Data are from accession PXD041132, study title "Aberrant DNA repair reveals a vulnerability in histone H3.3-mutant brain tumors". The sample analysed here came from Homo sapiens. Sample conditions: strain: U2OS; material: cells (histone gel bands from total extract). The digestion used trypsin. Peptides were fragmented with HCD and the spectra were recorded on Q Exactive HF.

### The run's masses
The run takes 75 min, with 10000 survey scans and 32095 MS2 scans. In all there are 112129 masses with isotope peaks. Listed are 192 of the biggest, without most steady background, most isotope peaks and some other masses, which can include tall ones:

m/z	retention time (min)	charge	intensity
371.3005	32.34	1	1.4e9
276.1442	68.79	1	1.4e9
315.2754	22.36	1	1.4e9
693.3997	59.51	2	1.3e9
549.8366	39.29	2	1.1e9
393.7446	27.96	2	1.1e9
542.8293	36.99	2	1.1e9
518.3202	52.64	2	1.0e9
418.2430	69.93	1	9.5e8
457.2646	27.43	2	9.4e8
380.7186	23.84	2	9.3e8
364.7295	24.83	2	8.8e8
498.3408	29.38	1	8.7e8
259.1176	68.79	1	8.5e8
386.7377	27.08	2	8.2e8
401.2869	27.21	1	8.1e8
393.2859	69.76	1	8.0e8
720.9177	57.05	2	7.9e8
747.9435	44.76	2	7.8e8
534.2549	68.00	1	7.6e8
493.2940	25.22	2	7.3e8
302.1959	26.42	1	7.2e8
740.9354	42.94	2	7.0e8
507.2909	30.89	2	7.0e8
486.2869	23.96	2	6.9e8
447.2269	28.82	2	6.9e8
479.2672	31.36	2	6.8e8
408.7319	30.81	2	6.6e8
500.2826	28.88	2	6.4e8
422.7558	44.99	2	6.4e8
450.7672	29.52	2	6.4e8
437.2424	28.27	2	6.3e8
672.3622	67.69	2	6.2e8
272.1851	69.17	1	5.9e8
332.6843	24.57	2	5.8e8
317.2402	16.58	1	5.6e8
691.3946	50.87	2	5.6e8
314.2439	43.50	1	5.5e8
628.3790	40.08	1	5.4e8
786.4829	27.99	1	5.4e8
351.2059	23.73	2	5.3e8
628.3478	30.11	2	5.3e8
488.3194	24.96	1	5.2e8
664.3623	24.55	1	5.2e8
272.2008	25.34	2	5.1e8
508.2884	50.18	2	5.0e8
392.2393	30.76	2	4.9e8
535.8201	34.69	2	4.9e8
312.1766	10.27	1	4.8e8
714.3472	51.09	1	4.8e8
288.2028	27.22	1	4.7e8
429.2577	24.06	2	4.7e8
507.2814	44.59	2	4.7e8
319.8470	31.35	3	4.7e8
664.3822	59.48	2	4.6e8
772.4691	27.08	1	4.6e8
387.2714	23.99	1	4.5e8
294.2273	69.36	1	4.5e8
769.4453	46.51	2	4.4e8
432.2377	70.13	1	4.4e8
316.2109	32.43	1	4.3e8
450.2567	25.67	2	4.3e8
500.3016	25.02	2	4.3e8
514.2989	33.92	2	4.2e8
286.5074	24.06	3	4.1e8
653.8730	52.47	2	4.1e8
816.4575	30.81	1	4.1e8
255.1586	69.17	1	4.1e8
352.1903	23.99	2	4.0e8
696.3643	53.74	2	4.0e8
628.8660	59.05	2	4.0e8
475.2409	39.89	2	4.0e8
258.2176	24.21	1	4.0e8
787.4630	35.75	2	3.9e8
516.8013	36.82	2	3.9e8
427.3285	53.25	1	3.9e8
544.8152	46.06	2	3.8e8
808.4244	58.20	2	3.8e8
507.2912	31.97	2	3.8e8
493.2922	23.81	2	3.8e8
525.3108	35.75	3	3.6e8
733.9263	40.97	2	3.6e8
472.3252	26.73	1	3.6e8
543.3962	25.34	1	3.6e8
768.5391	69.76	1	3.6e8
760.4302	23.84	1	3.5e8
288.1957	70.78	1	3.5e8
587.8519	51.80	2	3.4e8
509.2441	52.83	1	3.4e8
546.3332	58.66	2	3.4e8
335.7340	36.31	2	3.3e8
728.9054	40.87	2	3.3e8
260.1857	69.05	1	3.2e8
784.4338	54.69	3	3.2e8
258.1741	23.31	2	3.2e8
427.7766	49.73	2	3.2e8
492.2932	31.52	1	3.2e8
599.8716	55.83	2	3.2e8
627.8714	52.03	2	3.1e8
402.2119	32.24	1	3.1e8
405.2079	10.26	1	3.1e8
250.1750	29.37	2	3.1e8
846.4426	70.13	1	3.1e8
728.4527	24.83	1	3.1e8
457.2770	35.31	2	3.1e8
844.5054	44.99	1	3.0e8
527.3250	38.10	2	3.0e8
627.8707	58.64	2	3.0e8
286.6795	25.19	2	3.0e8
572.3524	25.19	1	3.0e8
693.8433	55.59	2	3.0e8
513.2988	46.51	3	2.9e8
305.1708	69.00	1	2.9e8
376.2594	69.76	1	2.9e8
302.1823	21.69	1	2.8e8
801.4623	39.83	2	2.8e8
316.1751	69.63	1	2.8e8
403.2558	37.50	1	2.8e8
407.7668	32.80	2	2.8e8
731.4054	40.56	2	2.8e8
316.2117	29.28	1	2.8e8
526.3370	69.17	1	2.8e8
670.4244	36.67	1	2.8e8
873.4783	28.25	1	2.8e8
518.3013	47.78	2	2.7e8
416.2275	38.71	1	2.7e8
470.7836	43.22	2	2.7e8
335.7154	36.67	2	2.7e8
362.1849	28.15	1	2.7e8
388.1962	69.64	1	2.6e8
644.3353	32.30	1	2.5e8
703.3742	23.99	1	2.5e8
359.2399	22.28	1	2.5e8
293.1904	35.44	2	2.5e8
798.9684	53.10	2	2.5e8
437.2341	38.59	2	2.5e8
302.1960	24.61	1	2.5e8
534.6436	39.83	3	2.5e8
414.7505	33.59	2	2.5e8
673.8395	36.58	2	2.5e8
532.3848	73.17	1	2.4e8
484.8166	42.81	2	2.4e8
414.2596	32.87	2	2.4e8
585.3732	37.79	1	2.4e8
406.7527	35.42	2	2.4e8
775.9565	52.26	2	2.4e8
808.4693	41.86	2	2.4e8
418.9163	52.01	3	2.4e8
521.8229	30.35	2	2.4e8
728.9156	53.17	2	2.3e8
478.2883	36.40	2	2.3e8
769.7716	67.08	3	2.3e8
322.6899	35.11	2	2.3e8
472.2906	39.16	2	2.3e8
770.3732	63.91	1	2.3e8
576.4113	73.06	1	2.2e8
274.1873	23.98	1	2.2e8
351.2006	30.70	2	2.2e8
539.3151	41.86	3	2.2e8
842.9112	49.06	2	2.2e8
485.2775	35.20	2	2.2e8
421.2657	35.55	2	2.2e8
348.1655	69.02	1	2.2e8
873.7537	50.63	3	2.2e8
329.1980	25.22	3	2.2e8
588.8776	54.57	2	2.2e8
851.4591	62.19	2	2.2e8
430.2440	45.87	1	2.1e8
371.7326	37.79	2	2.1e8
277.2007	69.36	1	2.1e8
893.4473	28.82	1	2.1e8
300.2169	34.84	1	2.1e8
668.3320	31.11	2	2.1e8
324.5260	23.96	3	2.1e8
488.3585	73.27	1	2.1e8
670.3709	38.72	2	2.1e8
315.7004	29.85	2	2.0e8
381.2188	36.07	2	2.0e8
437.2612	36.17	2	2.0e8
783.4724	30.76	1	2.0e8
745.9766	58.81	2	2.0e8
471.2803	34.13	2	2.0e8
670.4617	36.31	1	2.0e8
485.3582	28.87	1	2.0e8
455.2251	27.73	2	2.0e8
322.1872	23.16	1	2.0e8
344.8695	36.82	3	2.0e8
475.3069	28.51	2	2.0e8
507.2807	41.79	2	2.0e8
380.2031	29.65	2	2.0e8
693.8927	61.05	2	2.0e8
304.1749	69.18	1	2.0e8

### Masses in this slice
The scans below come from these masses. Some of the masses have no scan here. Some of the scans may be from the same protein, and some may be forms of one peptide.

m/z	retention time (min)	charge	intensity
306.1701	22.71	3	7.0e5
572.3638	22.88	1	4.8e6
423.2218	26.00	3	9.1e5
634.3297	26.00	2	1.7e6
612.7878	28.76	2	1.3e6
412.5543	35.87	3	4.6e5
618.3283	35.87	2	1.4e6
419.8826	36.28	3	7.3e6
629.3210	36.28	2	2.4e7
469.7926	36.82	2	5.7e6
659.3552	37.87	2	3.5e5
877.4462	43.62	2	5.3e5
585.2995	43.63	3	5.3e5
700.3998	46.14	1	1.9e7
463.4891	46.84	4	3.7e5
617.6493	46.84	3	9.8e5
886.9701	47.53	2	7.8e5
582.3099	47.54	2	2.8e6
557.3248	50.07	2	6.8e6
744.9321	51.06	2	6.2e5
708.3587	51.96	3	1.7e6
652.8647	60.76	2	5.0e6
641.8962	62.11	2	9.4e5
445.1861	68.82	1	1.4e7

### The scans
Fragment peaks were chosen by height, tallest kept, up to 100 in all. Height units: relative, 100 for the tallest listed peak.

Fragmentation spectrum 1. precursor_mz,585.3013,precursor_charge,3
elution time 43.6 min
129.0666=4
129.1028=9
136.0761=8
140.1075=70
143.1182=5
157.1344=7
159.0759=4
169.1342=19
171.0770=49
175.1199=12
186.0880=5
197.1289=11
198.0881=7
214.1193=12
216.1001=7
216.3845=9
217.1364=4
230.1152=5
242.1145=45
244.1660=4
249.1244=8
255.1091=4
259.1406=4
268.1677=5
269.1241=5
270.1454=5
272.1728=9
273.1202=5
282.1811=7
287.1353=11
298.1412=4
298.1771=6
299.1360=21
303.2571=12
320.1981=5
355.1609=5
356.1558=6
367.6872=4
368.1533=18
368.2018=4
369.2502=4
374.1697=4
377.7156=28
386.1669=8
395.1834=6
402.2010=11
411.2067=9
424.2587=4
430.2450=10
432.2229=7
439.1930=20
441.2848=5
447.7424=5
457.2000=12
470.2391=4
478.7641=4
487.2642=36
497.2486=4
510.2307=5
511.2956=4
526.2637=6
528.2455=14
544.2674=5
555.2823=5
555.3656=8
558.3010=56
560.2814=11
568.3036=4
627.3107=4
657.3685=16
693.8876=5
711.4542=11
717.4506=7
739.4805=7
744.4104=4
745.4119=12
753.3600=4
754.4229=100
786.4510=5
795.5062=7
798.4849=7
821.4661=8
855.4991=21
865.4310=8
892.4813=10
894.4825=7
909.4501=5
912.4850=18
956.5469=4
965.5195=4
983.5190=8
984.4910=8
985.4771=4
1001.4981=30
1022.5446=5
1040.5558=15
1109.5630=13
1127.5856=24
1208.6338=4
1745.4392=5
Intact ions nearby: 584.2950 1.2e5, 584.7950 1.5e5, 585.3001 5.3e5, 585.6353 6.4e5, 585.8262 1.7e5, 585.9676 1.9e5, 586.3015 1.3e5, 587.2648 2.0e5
First choice: [Acetyl]-AGAGSAAVSGAGTPVAGPTGR (99%)
From: SNARE-associated protein Snapin (SNAPIN, O95295)
Peak identities: 175.1199: y(1), 430.2450: y(4), 487.2642: y(5), 558.3010: y(6), 657.3685: y(7), 754.4229: y(8), 377.7156: y(8)²⁺, 912.4850: y(10), 983.5190: y(11), 1040.5558: y(12), 1127.5856: y(13), 171.0770: b(2), 242.1145: b(3), 299.1360: b(4), 386.1669: b(5), 457.2000: b(6), 528.2455: b(7), 627.3107: b(8), 470.2391: y(5)-NH3, 894.4825: y(10)-H2O, 447.7424: y(10)-H2O²⁺, 965.5195: y(11)-H2O, 1022.5446: y(12)-H2O, 1109.5630: y(13)-H2O, 1208.6338: y(14)-H2O, 368.1533: b(5)-H2O, 439.1930: b(6)-H2O, 510.2307: b(7)-H2O, 753.3600: b(10)-H2O, 214.1193: a(3), 129.0666: int GA, 159.0759: int SA, 169.1342: int PV-CO, 186.0880: int GAG, 197.1289: int PV, 198.0881: int AGS-H2O, 216.1001: int AGS, 230.1152: int SAA, 268.1677: int PVA, 273.1202: int GAGS, 287.1353: int AGSA, 298.1771: int TPV

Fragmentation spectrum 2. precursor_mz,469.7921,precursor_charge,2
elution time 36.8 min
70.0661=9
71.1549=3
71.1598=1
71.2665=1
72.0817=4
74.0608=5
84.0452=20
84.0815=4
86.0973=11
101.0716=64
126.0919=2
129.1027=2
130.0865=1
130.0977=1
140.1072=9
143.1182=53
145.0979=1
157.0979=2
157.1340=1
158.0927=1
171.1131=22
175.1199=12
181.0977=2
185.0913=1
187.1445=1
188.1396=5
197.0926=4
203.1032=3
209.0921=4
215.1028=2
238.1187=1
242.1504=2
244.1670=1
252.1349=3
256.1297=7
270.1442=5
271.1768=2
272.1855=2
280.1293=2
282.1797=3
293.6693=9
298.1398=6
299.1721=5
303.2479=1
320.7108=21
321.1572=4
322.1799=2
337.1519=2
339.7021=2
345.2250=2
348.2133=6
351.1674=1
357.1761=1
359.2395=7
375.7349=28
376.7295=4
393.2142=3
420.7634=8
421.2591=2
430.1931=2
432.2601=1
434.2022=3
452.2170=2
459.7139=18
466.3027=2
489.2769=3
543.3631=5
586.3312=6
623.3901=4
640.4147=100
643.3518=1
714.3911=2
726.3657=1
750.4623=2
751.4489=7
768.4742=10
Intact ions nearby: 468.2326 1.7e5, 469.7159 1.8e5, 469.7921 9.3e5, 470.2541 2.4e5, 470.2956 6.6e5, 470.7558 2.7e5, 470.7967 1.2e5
First choice: GLQPK[Propionyl]K[Propionyl]R (90%)
From: Tubulin-specific chaperone C (TBCC, Q15814)
Peak identities: 175.1199: y(1), 359.2395: y(2), 543.3631: y(3), 640.4147: y(4), 320.7108: y(4)²⁺, 768.4742: y(5), 171.1131: b(2), 299.1721: b(3), 158.0927: y(1)-NH3, 623.3901: y(4)-NH3, 751.4489: y(5)-NH3, 143.1182: a(2), 271.1768: a(3), 242.1504: int LQ, 282.1797: int PK[Propionyl], 466.3027: int PK[Propionyl]K[Propionyl], 70.0661: imm P, 84.0452: imm Q-NH3, 86.0973: imm L/I, 101.0716: imm Q

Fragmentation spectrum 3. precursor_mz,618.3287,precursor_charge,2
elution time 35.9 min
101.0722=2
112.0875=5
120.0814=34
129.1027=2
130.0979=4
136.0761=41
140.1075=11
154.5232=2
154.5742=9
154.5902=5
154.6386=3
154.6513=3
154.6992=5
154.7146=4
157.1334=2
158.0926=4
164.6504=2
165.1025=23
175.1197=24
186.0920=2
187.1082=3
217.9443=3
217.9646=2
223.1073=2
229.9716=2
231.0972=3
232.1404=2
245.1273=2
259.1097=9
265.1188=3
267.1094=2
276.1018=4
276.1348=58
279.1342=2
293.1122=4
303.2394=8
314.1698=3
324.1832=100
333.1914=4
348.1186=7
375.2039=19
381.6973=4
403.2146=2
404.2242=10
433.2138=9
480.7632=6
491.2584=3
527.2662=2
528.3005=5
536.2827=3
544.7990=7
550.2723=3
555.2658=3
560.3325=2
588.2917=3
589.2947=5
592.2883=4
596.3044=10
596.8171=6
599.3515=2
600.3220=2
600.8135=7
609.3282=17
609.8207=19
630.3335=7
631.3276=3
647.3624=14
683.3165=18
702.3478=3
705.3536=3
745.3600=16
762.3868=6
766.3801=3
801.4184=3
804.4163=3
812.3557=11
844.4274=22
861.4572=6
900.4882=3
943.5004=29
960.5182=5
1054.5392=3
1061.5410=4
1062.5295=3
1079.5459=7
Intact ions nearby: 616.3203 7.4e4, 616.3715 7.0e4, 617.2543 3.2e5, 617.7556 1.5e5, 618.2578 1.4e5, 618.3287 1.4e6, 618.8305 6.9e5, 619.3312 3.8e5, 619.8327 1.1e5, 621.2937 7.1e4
First choice: FQVVDSRATGR (99%)
From: 3-mercaptopyruvate sulfurtransferase (MPST, P25325)
Peak identities: 175.1197: y(1), 232.1404: y(2), 333.1914: y(3), 404.2242: y(4), 560.3325: y(5), 647.3624: y(6), 324.1832: y(6)²⁺, 762.3868: y(7), 381.6973: y(7)²⁺, 861.4572: y(8), 960.5182: y(9), 480.7632: y(9)²⁺, 544.7990: y(10)²⁺, 276.1348: b(2), 375.2039: b(3), 589.2947: b(5), 1061.5410: b(10), 158.0926: y(1)-NH3, 630.3335: y(6)-NH3, 745.3600: y(7)-NH3, 844.4274: y(8)-NH3, 943.5004: y(9)-NH3, 536.2827: y(10)-NH3²⁺, 259.1097: b(2)-NH3, 609.3282: p-H2O²⁺, 609.8207: p-NH3²⁺, 314.1698: int VVD, 101.0722: imm Q, 112.0875: imm R-NH3, 120.0814: imm F

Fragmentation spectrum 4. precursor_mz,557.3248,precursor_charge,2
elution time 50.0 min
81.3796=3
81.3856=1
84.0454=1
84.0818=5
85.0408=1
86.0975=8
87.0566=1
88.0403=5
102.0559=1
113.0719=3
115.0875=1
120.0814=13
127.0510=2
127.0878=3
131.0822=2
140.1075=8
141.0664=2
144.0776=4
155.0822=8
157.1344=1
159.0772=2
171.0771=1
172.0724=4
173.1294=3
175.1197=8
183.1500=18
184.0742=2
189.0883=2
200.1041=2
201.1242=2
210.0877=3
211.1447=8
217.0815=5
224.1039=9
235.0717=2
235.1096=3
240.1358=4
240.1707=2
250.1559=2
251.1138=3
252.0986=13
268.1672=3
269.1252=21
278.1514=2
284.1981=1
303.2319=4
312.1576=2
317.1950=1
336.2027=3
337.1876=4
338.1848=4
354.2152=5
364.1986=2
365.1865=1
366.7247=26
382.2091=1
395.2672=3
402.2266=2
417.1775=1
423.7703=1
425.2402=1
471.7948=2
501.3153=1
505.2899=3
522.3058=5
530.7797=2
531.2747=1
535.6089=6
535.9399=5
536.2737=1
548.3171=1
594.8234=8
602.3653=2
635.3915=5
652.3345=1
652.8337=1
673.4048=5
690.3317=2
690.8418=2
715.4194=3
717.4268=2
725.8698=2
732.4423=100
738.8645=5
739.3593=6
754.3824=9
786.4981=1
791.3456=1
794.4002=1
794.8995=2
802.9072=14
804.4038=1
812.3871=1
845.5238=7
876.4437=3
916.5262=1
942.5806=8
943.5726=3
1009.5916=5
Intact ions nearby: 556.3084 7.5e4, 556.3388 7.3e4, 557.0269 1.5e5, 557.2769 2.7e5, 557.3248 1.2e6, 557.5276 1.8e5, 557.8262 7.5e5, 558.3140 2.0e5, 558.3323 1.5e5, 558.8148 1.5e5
First choice: NGPLPLK[Propionyl]YR (90%)
From: Polycomb complex protein BMI-1 (BMI1, P35226) (or a close relative)
Peak identities: 175.1197: y(1), 338.1848: y(2), 522.3058: y(3), 635.3915: y(4), 732.4423: y(5), 366.7247: y(5)²⁺, 845.5238: y(6), 942.5806: y(7), 471.7948: y(7)²⁺, 172.0724: b(2), 269.1252: b(3), 382.2091: b(4), 715.4194: y(5)-NH3, 251.1138: b(3)-H2O, 252.0986: b(3)-NH3, 364.1986: b(4)-H2O, 365.1865: b(4)-NH3, 87.0566: a(1), 144.0776: a(2), 354.2152: a(4), 548.3171: p-H2O²⁺, 127.0878: int GP-CO, 155.0822: int GP, 183.1500: int PL-CO, 211.1447: int PL, 268.1672: int GPL, 395.2672: int PLK[Propionyl], 86.0975: imm L/I

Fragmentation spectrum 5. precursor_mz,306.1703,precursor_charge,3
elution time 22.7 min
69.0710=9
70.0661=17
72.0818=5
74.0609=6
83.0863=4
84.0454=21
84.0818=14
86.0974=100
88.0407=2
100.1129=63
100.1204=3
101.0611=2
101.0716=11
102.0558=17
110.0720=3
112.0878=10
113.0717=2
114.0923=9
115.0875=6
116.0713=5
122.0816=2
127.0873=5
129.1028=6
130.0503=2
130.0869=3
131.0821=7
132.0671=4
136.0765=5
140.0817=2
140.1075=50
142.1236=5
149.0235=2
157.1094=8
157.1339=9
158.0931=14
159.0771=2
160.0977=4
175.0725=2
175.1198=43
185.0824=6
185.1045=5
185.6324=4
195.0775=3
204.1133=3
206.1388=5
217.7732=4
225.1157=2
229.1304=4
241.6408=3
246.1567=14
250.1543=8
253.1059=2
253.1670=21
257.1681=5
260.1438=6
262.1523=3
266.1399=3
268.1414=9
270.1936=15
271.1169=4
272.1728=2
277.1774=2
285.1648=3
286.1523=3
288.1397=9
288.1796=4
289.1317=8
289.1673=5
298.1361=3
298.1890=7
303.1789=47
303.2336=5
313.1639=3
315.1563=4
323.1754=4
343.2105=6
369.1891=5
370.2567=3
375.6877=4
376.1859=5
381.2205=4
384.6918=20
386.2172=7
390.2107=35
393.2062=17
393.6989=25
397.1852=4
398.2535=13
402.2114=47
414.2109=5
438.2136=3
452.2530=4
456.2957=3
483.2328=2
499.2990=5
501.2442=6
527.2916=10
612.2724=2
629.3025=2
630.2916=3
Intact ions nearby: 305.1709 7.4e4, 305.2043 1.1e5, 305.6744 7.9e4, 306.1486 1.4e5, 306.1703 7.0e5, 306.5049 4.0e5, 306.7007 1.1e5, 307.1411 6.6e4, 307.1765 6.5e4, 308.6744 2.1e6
First choice: LRQTENR (75%); alternatively LQRESQR (20%)
Another sequence also explains some of the peaks.
From: Midnolin (MIDN, Q504T8), if the peptide is right
Peak identities, assuming the first: 175.1198: y(1), 402.2114: y(6)²⁺, 270.1936: b(2), 398.2535: b(3), 499.2990: b(4), 250.1543: b(4)²⁺, 157.1094: y(1)-H2O, 158.0931: y(1)-NH3, 501.2442: y(4)-H2O, 629.3025: y(5)-H2O, 630.2916: y(5)-NH3, 315.1563: y(5)-H2O²⁺, 393.2062: y(6)-H2O²⁺, 393.6989: y(6)-NH3²⁺, 253.1670: b(2)-NH3, 127.0873: b(2)-NH3²⁺, 241.6408: b(4)-NH3²⁺, 370.2567: a(3), 386.2172: int RQT, 74.0609: imm T, 84.0454: imm E-H2O, 86.0974: imm L/I, 101.0716: imm Q, 102.0558: imm E, 112.0878: imm R-NH3

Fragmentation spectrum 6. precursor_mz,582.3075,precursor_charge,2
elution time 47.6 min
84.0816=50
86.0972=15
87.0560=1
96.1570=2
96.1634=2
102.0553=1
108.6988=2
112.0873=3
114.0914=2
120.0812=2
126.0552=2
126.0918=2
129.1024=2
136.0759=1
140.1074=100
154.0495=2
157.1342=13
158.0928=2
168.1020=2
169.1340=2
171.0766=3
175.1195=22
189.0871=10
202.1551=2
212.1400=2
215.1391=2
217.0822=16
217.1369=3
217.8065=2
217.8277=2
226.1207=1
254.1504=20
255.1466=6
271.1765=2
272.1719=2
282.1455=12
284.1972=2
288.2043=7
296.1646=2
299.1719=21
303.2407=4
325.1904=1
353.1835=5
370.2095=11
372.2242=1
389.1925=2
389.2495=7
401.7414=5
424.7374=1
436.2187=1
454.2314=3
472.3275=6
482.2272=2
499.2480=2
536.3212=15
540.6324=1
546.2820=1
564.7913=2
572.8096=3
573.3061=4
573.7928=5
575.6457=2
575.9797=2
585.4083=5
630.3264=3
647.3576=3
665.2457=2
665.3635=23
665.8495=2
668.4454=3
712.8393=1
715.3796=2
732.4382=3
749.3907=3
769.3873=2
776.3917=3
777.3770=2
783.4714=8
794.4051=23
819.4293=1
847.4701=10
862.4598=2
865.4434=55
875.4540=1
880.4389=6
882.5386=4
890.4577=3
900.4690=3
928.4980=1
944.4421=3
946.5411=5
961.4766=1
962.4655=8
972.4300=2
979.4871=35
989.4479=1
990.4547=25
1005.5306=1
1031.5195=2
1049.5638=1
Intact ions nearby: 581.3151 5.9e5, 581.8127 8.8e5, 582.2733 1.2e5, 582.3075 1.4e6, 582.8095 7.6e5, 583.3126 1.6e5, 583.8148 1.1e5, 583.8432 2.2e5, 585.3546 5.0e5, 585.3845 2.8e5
First choice: K[Propionyl]NAEEFTLR (85%); alternatively another sequence or form (15%)
From: Ubiquitin/ISG15-conjugating enzyme E2 L6 (UBE2L6, O14933)
Peak identities: 175.1195: y(1), 288.2043: y(2), 389.2495: y(3), 536.3212: y(4), 665.3635: y(5), 794.4051: y(6), 865.4434: y(7), 979.4871: y(8), 299.1719: b(2), 370.2095: b(3), 499.2480: b(4), 158.0928: y(1)-NH3, 372.2242: y(3)-NH3, 647.3576: y(5)-H2O, 776.3917: y(6)-H2O, 777.3770: y(6)-NH3, 389.1925: y(6)-NH3²⁺, 961.4766: y(8)-H2O, 962.4655: y(8)-NH3, 282.1455: b(2)-NH3, 353.1835: b(3)-NH3, 482.2272: b(4)-NH3, 157.1342: a(1), 271.1765: a(2), 573.3061: p-H2O²⁺, 573.7928: p-NH3²⁺, 215.1391: int TL, 86.0972: imm L/I, 87.0560: imm N, 102.0553: imm E, 112.0873: imm R-NH3, 120.0812: imm F

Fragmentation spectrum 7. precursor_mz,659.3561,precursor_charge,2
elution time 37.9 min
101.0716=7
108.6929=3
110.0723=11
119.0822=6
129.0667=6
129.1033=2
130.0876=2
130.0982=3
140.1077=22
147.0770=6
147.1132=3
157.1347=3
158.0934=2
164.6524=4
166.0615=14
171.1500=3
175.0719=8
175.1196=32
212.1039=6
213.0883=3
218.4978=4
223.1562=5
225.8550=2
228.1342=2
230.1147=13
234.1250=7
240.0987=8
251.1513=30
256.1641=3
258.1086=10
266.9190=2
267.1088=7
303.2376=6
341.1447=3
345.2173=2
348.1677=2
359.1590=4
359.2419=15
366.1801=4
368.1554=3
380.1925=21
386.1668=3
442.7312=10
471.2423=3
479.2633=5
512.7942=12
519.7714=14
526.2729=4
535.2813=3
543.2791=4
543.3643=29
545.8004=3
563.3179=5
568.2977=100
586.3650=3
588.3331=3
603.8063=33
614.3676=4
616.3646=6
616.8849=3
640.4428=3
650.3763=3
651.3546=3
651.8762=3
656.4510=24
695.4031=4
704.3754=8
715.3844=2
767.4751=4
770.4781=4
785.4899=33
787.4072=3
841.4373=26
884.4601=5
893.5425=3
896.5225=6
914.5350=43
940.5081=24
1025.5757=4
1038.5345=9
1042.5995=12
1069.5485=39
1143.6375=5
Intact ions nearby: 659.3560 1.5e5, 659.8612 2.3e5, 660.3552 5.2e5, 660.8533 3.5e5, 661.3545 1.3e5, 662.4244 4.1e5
First choice: SSTQEEIK[Propionyl]K[Propionyl]R (90%)
From: Cofilin-2 (CFL2, Q9Y281)
Peak identities: 175.1196: y(1), 359.2419: y(2), 543.3643: y(3), 656.4510: y(4), 785.4899: y(5), 914.5350: y(6), 1042.5995: y(7), 1143.6375: y(8), 175.0719: b(2), 158.0934: y(1)-NH3, 767.4751: y(5)-H2O, 896.5225: y(6)-H2O, 1025.5757: y(7)-NH3, 512.7942: y(7)-H2O²⁺, 563.3179: y(8)-H2O²⁺, 258.1086: b(3)-H2O, 386.1668: b(4)-H2O, 147.0770: a(2), 341.1447: int TQE-H2O, 359.1590: int TQE, 101.0716: imm Q

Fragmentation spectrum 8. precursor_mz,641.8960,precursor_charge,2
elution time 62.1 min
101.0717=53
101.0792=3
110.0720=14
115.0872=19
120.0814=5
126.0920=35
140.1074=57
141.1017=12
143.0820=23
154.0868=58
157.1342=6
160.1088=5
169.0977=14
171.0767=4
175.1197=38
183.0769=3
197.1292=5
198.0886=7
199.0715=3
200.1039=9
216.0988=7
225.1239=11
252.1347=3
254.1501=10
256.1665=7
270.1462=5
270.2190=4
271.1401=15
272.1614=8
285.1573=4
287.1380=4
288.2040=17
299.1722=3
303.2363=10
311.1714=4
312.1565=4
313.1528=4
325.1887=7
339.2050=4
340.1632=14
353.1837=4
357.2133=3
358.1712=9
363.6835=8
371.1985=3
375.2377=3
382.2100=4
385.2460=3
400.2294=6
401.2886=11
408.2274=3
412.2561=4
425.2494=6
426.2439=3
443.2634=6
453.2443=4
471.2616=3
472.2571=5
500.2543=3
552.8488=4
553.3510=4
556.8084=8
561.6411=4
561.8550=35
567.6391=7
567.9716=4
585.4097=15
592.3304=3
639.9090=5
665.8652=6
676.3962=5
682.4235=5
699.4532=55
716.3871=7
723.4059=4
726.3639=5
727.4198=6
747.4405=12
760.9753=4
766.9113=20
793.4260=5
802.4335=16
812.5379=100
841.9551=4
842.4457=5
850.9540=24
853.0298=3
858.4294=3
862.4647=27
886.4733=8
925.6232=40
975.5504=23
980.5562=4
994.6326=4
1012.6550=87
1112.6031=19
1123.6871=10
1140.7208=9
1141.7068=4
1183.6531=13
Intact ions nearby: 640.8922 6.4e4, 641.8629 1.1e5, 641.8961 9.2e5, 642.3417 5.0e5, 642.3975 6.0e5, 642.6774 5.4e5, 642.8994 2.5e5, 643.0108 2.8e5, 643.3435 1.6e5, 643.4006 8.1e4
First choice: AAQSLLNK[Propionyl]LIR (90%)
From: ATP-dependent RNA helicase DDX19A (DDX19A, Q9NUU7) (or a close relative)
Peak identities: 175.1197: y(1), 288.2040: y(2), 401.2886: y(3), 585.4097: y(4), 699.4532: y(5), 812.5379: y(6), 925.6232: y(7), 1012.6550: y(8), 1140.7208: y(9), 143.0820: b(2), 271.1401: b(3), 358.1712: b(4), 471.2616: b(5), 682.4235: y(5)-NH3, 1123.6871: y(9)-NH3, 561.8550: y(9)-H2O²⁺, 340.1632: b(4)-H2O, 453.2443: b(5)-H2O, 115.0872: a(2), 443.2634: a(5), 198.0886: int QS-H2O, 200.1039: int AQ, 216.0988: int QS, 287.1380: int AQS, 299.1722: int NK[Propionyl], 412.2561: int LNK[Propionyl], 101.0717: imm Q

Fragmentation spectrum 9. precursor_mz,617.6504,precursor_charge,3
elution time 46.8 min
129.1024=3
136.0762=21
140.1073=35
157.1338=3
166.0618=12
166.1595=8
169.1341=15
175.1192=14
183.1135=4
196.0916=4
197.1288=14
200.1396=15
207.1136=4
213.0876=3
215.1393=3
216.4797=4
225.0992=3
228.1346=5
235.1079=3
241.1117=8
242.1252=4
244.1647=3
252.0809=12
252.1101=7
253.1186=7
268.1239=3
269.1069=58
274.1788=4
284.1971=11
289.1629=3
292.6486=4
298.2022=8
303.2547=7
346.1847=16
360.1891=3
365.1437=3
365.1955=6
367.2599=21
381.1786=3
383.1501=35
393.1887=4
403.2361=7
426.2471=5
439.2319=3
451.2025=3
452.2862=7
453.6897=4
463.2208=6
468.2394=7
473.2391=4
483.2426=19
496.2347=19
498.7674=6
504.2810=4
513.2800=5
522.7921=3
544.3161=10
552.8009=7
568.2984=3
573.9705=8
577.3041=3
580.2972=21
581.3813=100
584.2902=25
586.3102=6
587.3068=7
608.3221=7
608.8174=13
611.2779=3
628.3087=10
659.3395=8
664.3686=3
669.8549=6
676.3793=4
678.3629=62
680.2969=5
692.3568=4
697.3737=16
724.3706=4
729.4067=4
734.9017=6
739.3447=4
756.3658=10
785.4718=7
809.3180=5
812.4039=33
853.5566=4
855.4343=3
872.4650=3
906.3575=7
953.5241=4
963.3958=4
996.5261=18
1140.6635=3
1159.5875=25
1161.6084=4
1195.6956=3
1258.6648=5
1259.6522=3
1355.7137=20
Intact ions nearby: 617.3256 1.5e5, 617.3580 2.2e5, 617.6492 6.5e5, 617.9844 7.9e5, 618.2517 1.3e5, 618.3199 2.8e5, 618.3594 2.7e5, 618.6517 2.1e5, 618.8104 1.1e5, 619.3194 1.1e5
First choice: MHNIPVYK[Propionyl]DITHGNR (90%)
From: Large ribosomal subunit protein mL49 (MRPL49, Q13405)
Peak identities: 175.1192: y(1), 289.1629: y(2), 346.1847: y(3), 483.2426: y(4), 242.1252: y(4)²⁺, 584.2902: y(5), 292.6486: y(5)²⁺, 697.3737: y(6), 812.4039: y(7), 996.5261: y(8), 498.7674: y(8)²⁺, 1159.5875: y(9), 580.2972: y(9)²⁺, 1258.6648: y(10), 1355.7137: y(11), 678.3629: y(11)²⁺, 734.9017: y(12)²⁺, 573.9705: y(14)³⁺, 269.1069: b(2), 383.1501: b(3), 496.2347: b(4), 692.3568: b(6), 365.1437: b(3)-H2O, 241.1117: a(2), 468.2394: a(4), 169.1341: int PV-CO, 197.1288: int PV, 200.1396: int NI-CO, 215.1393: int IT, 228.1346: int NI, 252.1101: int HN, 365.1955: int HNI, 463.2208: int YK[Propionyl]D, 544.3161: int PVYK[Propionyl], 659.3395: int PVYK[Propionyl]D, 136.0762: imm Y

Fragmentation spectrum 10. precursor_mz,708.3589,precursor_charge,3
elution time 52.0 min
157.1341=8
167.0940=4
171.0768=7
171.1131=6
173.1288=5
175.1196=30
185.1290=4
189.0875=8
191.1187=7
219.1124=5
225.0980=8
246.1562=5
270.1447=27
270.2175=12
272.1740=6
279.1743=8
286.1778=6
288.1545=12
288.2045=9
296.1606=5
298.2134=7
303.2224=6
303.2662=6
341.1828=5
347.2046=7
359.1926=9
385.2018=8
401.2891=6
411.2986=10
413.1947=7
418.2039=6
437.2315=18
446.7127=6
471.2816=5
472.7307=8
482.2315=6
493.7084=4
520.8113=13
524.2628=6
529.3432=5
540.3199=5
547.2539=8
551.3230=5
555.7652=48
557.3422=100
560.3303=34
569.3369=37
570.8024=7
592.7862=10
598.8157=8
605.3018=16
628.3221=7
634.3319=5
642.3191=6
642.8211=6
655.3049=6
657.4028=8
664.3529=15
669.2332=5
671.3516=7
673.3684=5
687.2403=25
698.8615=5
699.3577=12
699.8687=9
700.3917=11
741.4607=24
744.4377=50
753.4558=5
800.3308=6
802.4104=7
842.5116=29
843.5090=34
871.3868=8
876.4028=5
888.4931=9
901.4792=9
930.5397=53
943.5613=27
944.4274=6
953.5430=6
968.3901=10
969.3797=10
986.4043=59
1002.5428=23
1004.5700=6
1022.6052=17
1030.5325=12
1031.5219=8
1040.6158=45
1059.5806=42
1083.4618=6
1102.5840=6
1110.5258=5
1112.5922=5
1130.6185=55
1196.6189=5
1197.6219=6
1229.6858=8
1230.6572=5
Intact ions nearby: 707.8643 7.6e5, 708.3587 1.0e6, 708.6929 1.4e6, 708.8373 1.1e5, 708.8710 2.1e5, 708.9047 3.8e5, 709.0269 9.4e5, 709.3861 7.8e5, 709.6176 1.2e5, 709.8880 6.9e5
First choice: WLHSMTDDPPTTK[Propionyl]PLTAR (90%)
From: NADH dehydrogenase [ubiquinone] 1 alpha subcomplex subunit 12 (NDUFA12, Q9UI09)
Peak identities: 175.1196: y(1), 246.1562: y(2), 347.2046: y(3), 557.3422: y(5), 279.1743: y(5)²⁺, 741.4607: y(6), 842.5116: y(7), 943.5613: y(8), 1040.6158: y(9), 520.8113: y(9)²⁺, 569.3369: y(10)²⁺, 437.2315: b(3), 524.2628: b(4), 655.3049: b(5), 871.3868: b(7), 986.4043: b(8), 493.7084: b(8)²⁺, 1083.4618: b(9), 540.3199: y(5)-NH3, 1022.6052: y(9)-H2O, 560.3303: y(10)-H2O²⁺, 968.3901: b(8)-H2O, 272.1740: a(2), 286.1778: int LTA, 296.1606: int PPT

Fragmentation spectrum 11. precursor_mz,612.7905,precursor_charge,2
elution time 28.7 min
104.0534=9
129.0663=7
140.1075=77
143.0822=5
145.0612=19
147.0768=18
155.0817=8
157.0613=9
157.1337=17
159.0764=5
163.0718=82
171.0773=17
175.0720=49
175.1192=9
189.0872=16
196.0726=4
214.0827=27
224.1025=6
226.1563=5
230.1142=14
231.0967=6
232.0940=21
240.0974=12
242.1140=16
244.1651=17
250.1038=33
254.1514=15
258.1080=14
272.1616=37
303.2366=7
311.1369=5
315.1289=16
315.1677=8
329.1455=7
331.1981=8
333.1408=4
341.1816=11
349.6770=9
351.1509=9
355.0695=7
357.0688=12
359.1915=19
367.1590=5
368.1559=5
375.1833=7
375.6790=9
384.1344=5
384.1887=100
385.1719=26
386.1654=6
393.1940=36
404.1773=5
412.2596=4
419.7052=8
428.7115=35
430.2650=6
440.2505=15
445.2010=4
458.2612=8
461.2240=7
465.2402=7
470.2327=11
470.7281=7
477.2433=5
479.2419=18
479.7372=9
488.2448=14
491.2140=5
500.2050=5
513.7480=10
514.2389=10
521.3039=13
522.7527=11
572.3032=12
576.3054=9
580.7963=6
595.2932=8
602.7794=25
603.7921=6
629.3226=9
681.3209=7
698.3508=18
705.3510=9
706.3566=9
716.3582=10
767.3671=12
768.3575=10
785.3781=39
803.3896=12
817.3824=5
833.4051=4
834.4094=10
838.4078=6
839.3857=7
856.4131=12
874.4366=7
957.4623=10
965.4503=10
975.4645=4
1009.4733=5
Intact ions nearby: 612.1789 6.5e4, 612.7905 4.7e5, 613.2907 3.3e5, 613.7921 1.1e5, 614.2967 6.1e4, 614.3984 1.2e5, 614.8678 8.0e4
First choice: K[Propionyl]SSVNGSSATSSG (65%); alternatively [Propionyl]-KSSVNGSSATSSG (20%)
Too few site-determining ions to place the modification firmly.
From: Polycomb complex protein BMI-1 (BMI1, P35226)
Peak identities, assuming the first: 163.0718: y(2), 250.1038: y(3), 351.1509: y(4), 272.1616: b(2), 359.1915: b(3), 458.2612: b(4), 572.3032: b(5), 629.3226: b(6), 315.1677: b(6)²⁺, 716.3582: b(7), 803.3896: b(8), 874.4366: b(9), 975.4645: b(10), 488.2448: b(10)²⁺, 145.0612: y(2)-H2O, 232.0940: y(3)-H2O, 333.1408: y(4)-H2O, 404.1773: y(5)-H2O, 491.2140: y(6)-H2O, 254.1514: b(2)-H2O, 341.1816: b(3)-H2O, 440.2505: b(4)-H2O, 698.3508: b(7)-H2O, 349.6770: b(7)-H2O²⁺, 785.3781: b(8)-H2O, 393.1940: b(8)-H2O²⁺, 856.4131: b(9)-H2O, 428.7115: b(9)-H2O²⁺, 957.4623: b(10)-H2O, 479.2419: b(10)-H2O²⁺, 522.7527: b(11)-H2O²⁺, 157.1337: a(1), 244.1651: a(2), 331.1981: a(3), 430.2650: a(4), 603.7921: p-H2O²⁺, 147.0768: int SS-CO, 157.0613: int SS-H2O, 159.0764: int SA, 171.0773: int TS-H2O, 175.0720: int SS, 189.0872: int TS

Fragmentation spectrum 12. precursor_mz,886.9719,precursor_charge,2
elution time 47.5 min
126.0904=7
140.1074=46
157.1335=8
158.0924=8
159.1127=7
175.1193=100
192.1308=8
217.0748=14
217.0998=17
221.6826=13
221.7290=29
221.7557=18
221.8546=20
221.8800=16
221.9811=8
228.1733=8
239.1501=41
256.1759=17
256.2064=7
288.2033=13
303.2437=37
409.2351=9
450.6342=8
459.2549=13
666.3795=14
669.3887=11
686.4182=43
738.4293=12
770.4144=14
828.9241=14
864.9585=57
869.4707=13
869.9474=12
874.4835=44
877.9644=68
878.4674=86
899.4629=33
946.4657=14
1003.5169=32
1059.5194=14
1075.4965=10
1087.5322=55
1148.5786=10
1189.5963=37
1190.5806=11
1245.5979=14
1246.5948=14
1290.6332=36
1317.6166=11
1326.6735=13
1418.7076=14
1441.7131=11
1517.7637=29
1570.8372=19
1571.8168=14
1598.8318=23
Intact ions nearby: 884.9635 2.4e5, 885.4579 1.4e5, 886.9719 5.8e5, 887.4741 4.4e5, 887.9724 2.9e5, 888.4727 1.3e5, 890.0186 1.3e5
First choice: VRVQTGEEGMPLSTIR (99%)
From: Cyclin-dependent kinase 6 (CDK6, Q00534)
Peak identities: 175.1193: y(1), 288.2033: y(2), 686.4182: y(6), 874.4835: y(8), 1003.5169: y(9), 1189.5963: y(11), 1290.6332: y(12), 1418.7076: y(13), 1517.7637: y(14), 256.1759: b(2), 770.4144: b(7), 899.4629: b(8), 1087.5322: b(10), 1598.8318: b(15), 158.0924: y(1)-NH3, 459.2549: y(4)-NH3, 669.3887: y(6)-NH3, 828.9241: y(15)-NH3²⁺, 239.1501: b(2)-NH3, 1570.8372: a(15), 877.9644: p-H2O²⁺, 878.4674: p-NH3²⁺

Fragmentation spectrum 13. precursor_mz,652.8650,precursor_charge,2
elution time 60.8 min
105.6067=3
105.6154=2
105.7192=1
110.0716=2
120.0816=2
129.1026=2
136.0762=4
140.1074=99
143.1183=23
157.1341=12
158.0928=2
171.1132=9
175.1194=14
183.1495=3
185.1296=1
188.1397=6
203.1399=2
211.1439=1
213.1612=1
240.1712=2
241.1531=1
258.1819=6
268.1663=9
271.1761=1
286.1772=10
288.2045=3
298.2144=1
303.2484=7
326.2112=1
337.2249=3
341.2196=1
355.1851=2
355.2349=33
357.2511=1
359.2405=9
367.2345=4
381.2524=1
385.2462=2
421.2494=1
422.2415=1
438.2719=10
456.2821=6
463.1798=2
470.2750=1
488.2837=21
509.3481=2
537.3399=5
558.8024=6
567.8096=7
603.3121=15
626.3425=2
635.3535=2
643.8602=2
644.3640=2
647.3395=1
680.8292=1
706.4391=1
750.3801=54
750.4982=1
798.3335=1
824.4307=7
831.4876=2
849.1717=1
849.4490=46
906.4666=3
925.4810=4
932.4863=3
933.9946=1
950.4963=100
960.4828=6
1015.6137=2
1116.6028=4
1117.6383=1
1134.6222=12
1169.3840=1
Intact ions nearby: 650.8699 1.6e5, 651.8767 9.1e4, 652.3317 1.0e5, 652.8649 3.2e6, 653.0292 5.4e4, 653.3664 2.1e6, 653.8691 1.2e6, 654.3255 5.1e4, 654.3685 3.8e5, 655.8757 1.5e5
First choice: GLK[Propionyl]TVFDEAIR (90%)
From: Ras-related C3 botulinum toxin substrate 1 (RAC1, P63000) (or a close relative)
Peak identities: 175.1194: y(1), 288.2045: y(2), 359.2405: y(3), 488.2837: y(4), 603.3121: y(5), 750.3801: y(6), 849.4490: y(7), 950.4963: y(8), 1134.6222: y(9), 567.8096: y(9)²⁺, 171.1132: b(2), 355.2349: b(3), 456.2821: b(4), 158.0928: y(1)-NH3, 271.1761: y(2)-NH3, 470.2750: y(4)-H2O, 932.4863: y(8)-H2O, 1116.6028: y(9)-H2O, 558.8024: y(9)-H2O²⁺, 337.2249: b(3)-H2O, 438.2719: b(4)-H2O, 537.3399: b(5)-H2O, 143.1183: a(2), 643.8602: p-H2O²⁺, 157.1341: int AI-CO, 185.1296: int AI, 258.1819: int K[Propionyl]T-CO, 268.1663: int K[Propionyl]T-H2O, 286.1772: int K[Propionyl]T, 298.2144: int LK[Propionyl], 367.2345: int K[Propionyl]TV-H2O, 385.2462: int K[Propionyl]TV, 463.1798: int FDEA, 120.0816: imm F, 644.3640: p-H2O²⁺ iso1

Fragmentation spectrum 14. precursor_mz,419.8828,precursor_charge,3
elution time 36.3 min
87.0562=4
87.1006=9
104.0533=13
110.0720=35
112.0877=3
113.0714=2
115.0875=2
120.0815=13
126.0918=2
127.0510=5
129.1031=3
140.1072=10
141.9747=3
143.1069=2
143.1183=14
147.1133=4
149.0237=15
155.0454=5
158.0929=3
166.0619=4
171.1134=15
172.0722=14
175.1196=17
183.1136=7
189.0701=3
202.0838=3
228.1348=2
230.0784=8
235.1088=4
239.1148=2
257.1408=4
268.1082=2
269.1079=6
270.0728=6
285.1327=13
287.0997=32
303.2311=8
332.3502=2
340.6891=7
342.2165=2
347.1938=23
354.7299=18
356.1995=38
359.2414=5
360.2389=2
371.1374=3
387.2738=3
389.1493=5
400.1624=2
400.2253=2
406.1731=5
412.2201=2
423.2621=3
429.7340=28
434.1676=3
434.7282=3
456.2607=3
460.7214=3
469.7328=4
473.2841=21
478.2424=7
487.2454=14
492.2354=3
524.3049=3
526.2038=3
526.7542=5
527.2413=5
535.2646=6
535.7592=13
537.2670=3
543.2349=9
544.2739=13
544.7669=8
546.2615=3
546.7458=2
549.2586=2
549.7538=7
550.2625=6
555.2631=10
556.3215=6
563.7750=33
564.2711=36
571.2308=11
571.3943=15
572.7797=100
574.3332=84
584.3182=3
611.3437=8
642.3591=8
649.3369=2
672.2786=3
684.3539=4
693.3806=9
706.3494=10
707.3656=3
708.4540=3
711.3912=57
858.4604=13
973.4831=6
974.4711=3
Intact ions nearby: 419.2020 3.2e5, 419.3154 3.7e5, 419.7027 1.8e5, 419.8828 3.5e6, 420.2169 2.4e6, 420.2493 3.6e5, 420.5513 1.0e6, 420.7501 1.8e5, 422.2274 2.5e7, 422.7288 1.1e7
First choice: LGNDFHTNK[Propionyl]R (90%)
From: Small ribosomal subunit protein eS17 (RPS17, P08708)
Peak identities: 175.1196: y(1), 359.2414: y(2), 473.2841: y(3), 574.3332: y(4), 711.3912: y(5), 356.1995: y(5)²⁺, 858.4604: y(6), 429.7340: y(6)²⁺, 973.4831: y(7), 487.2454: y(7)²⁺, 544.2739: y(8)²⁺, 572.7797: y(9)²⁺, 171.1134: b(2), 158.0929: y(1)-NH3, 342.2165: y(2)-NH3, 456.2607: y(3)-NH3, 556.3215: y(4)-H2O, 693.3806: y(5)-H2O, 347.1938: y(5)-H2O²⁺, 478.2424: y(7)-H2O²⁺, 535.2646: y(8)-H2O²⁺, 535.7592: y(8)-NH3²⁺, 563.7750: y(9)-H2O²⁺, 564.2711: y(9)-NH3²⁺, 143.1183: a(2), 172.0722: int GN, 202.0838: int ND-CO, 230.0784: int ND, 239.1148: int HT, 287.0997: int GND, 400.1624: int DFH, 434.1676: int GNDF, 87.0562: imm N, 110.0720: imm H, 112.0877: imm R-NH3, 120.0815: imm F

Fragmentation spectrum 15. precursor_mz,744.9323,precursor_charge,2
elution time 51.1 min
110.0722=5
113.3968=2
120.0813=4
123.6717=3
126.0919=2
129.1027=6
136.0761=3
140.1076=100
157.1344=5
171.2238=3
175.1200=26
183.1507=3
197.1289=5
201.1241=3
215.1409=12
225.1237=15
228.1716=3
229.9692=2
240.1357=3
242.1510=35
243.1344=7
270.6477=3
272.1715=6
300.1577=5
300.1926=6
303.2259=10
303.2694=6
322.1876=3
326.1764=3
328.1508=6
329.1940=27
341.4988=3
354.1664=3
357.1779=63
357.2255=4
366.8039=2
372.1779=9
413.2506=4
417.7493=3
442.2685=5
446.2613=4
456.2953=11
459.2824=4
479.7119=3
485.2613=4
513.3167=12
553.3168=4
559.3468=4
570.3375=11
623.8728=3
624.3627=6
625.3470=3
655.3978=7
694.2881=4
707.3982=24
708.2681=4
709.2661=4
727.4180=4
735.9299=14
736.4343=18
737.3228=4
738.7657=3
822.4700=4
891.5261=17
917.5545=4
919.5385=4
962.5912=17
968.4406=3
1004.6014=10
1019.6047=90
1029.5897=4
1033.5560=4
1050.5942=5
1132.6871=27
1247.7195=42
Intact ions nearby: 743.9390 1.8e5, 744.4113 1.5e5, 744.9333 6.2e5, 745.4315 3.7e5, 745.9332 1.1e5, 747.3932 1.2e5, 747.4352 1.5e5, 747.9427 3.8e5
First choice: ELELLK[Propionyl]HNPK[Propionyl]R (90%)
From: Ubiquitin carboxyl-terminal hydrolase 22 (USP22, Q9UPT9)
Peak identities: 175.1200: y(1), 456.2953: y(3), 570.3375: y(4), 707.3982: y(5), 891.5261: y(6), 446.2613: y(6)²⁺, 1004.6014: y(7), 559.3468: y(8)²⁺, 623.8728: y(9)²⁺, 243.1344: b(2), 372.1779: b(3), 485.2613: b(4), 919.5385: b(7), 553.3168: y(4)-NH3, 225.1237: b(2)-H2O, 354.1664: b(3)-H2O, 215.1409: a(2), 735.9299: p-H2O²⁺, 110.0722: imm H, 736.4343: p-H2O²⁺ iso1

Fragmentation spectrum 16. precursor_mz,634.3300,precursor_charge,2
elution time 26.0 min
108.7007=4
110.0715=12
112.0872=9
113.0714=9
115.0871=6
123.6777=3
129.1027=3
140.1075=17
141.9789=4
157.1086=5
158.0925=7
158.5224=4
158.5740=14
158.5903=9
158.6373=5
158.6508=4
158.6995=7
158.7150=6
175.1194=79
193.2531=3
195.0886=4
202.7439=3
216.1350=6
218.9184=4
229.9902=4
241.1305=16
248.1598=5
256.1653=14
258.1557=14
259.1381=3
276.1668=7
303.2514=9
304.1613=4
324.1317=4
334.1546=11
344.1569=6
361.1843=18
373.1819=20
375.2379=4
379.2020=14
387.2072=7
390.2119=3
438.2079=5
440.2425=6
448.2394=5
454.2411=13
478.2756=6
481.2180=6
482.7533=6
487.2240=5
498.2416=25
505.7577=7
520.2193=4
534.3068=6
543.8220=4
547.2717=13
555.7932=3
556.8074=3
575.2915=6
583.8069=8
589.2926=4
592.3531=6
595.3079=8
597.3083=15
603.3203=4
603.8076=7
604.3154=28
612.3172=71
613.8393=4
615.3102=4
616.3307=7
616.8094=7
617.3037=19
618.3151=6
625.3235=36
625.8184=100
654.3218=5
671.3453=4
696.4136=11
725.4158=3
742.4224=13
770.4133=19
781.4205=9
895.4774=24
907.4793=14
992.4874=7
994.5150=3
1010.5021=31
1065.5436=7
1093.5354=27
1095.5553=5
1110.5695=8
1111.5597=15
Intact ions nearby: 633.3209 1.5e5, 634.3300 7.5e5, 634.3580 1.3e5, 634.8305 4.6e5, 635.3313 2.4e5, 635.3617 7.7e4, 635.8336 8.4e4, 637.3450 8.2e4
First choice: TRDNK[Propionyl]VHGER (90%)
From: Threonine--tRNA ligase 1, cytoplasmic (TARS1, P26639)
Peak identities: 175.1194: y(1), 304.1613: y(2), 361.1843: y(3), 498.2416: y(4), 597.3083: y(5), 781.4205: y(6), 895.4774: y(7), 448.2394: y(7)²⁺, 1010.5021: y(8), 505.7577: y(8)²⁺, 583.8069: y(9)²⁺, 258.1557: b(2), 373.1819: b(3), 487.2240: b(4), 671.3453: b(5), 770.4133: b(6), 907.4793: b(7), 454.2411: b(7)²⁺, 482.7533: b(8)²⁺, 1093.5354: b(9), 547.2717: b(9)²⁺, 157.1086: y(1)-H2O, 158.0925: y(1)-NH3, 344.1569: y(3)-NH3, 481.2180: y(4)-NH3, 992.4874: y(8)-H2O, 575.2915: y(9)-NH3²⁺, 241.1305: b(2)-NH3, 654.3218: b(5)-NH3, 742.4224: a(6), 1065.5436: a(9), 625.3235: p-H2O²⁺, 625.8184: p-NH3²⁺, 195.0886: int HG, 324.1317: int HGE, 478.2756: int K[Propionyl]VHG, 110.0715: imm H, 112.0872: imm R-NH3

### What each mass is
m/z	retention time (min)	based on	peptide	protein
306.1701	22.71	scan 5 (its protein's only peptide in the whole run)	LRQTENR (uncertain)	MIDN, if the peptide is right (rests on one peptide)
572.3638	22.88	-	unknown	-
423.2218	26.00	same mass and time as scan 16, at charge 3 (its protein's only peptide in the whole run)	TRDNK[Propionyl]VHGER	TARS1 (rests on one peptide)
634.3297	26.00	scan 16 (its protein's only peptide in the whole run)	TRDNK[Propionyl]VHGER	TARS1 (rests on one peptide)
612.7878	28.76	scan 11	K[Propionyl]SSVNGSSATSSG (site uncertain)	BMI1
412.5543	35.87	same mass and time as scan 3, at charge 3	FQVVDSRATGR	MPST
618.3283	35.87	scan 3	FQVVDSRATGR	MPST
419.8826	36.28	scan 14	LGNDFHTNK[Propionyl]R	RPS17
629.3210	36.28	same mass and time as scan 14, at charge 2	LGNDFHTNK[Propionyl]R	RPS17
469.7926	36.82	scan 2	GLQPK[Propionyl]K[Propionyl]R	TBCC
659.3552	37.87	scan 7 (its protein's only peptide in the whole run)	SSTQEEIK[Propionyl]K[Propionyl]R	CFL2 (rests on one peptide)
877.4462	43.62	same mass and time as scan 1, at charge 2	[Acetyl]-AGAGSAAVSGAGTPVAGPTGR	SNAPIN
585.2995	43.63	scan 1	[Acetyl]-AGAGSAAVSGAGTPVAGPTGR	SNAPIN
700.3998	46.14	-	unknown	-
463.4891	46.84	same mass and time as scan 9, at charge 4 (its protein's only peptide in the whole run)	MHNIPVYK[Propionyl]DITHGNR	MRPL49 (rests on one peptide)
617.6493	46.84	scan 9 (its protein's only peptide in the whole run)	MHNIPVYK[Propionyl]DITHGNR	MRPL49 (rests on one peptide)
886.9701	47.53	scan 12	VRVQTGEEGMPLSTIR	CDK6
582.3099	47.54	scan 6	K[Propionyl]NAEEFTLR	UBE2L6
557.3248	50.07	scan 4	NGPLPLK[Propionyl]YR	BMI1 (or a close relative)
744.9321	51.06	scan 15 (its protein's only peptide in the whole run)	ELELLK[Propionyl]HNPK[Propionyl]R	USP22 (rests on one peptide)
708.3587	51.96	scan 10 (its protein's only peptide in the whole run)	WLHSMTDDPPTTK[Propionyl]PLTAR	NDUFA12 (rests on one peptide)
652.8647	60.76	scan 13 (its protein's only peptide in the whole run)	GLK[Propionyl]TVFDEAIR	RAC1 (or a close relative) (rests on one peptide)
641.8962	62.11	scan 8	AAQSLLNK[Propionyl]LIR	DDX19A (or a close relative)
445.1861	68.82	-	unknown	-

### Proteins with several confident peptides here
- Scans 4 and 11: 2 peptides of Polycomb complex protein BMI-1 (BMI1, P35226). These scans cover residues 218-226 and 314-326 of its 326 residues. 1 of the peptides could also come from a close relative.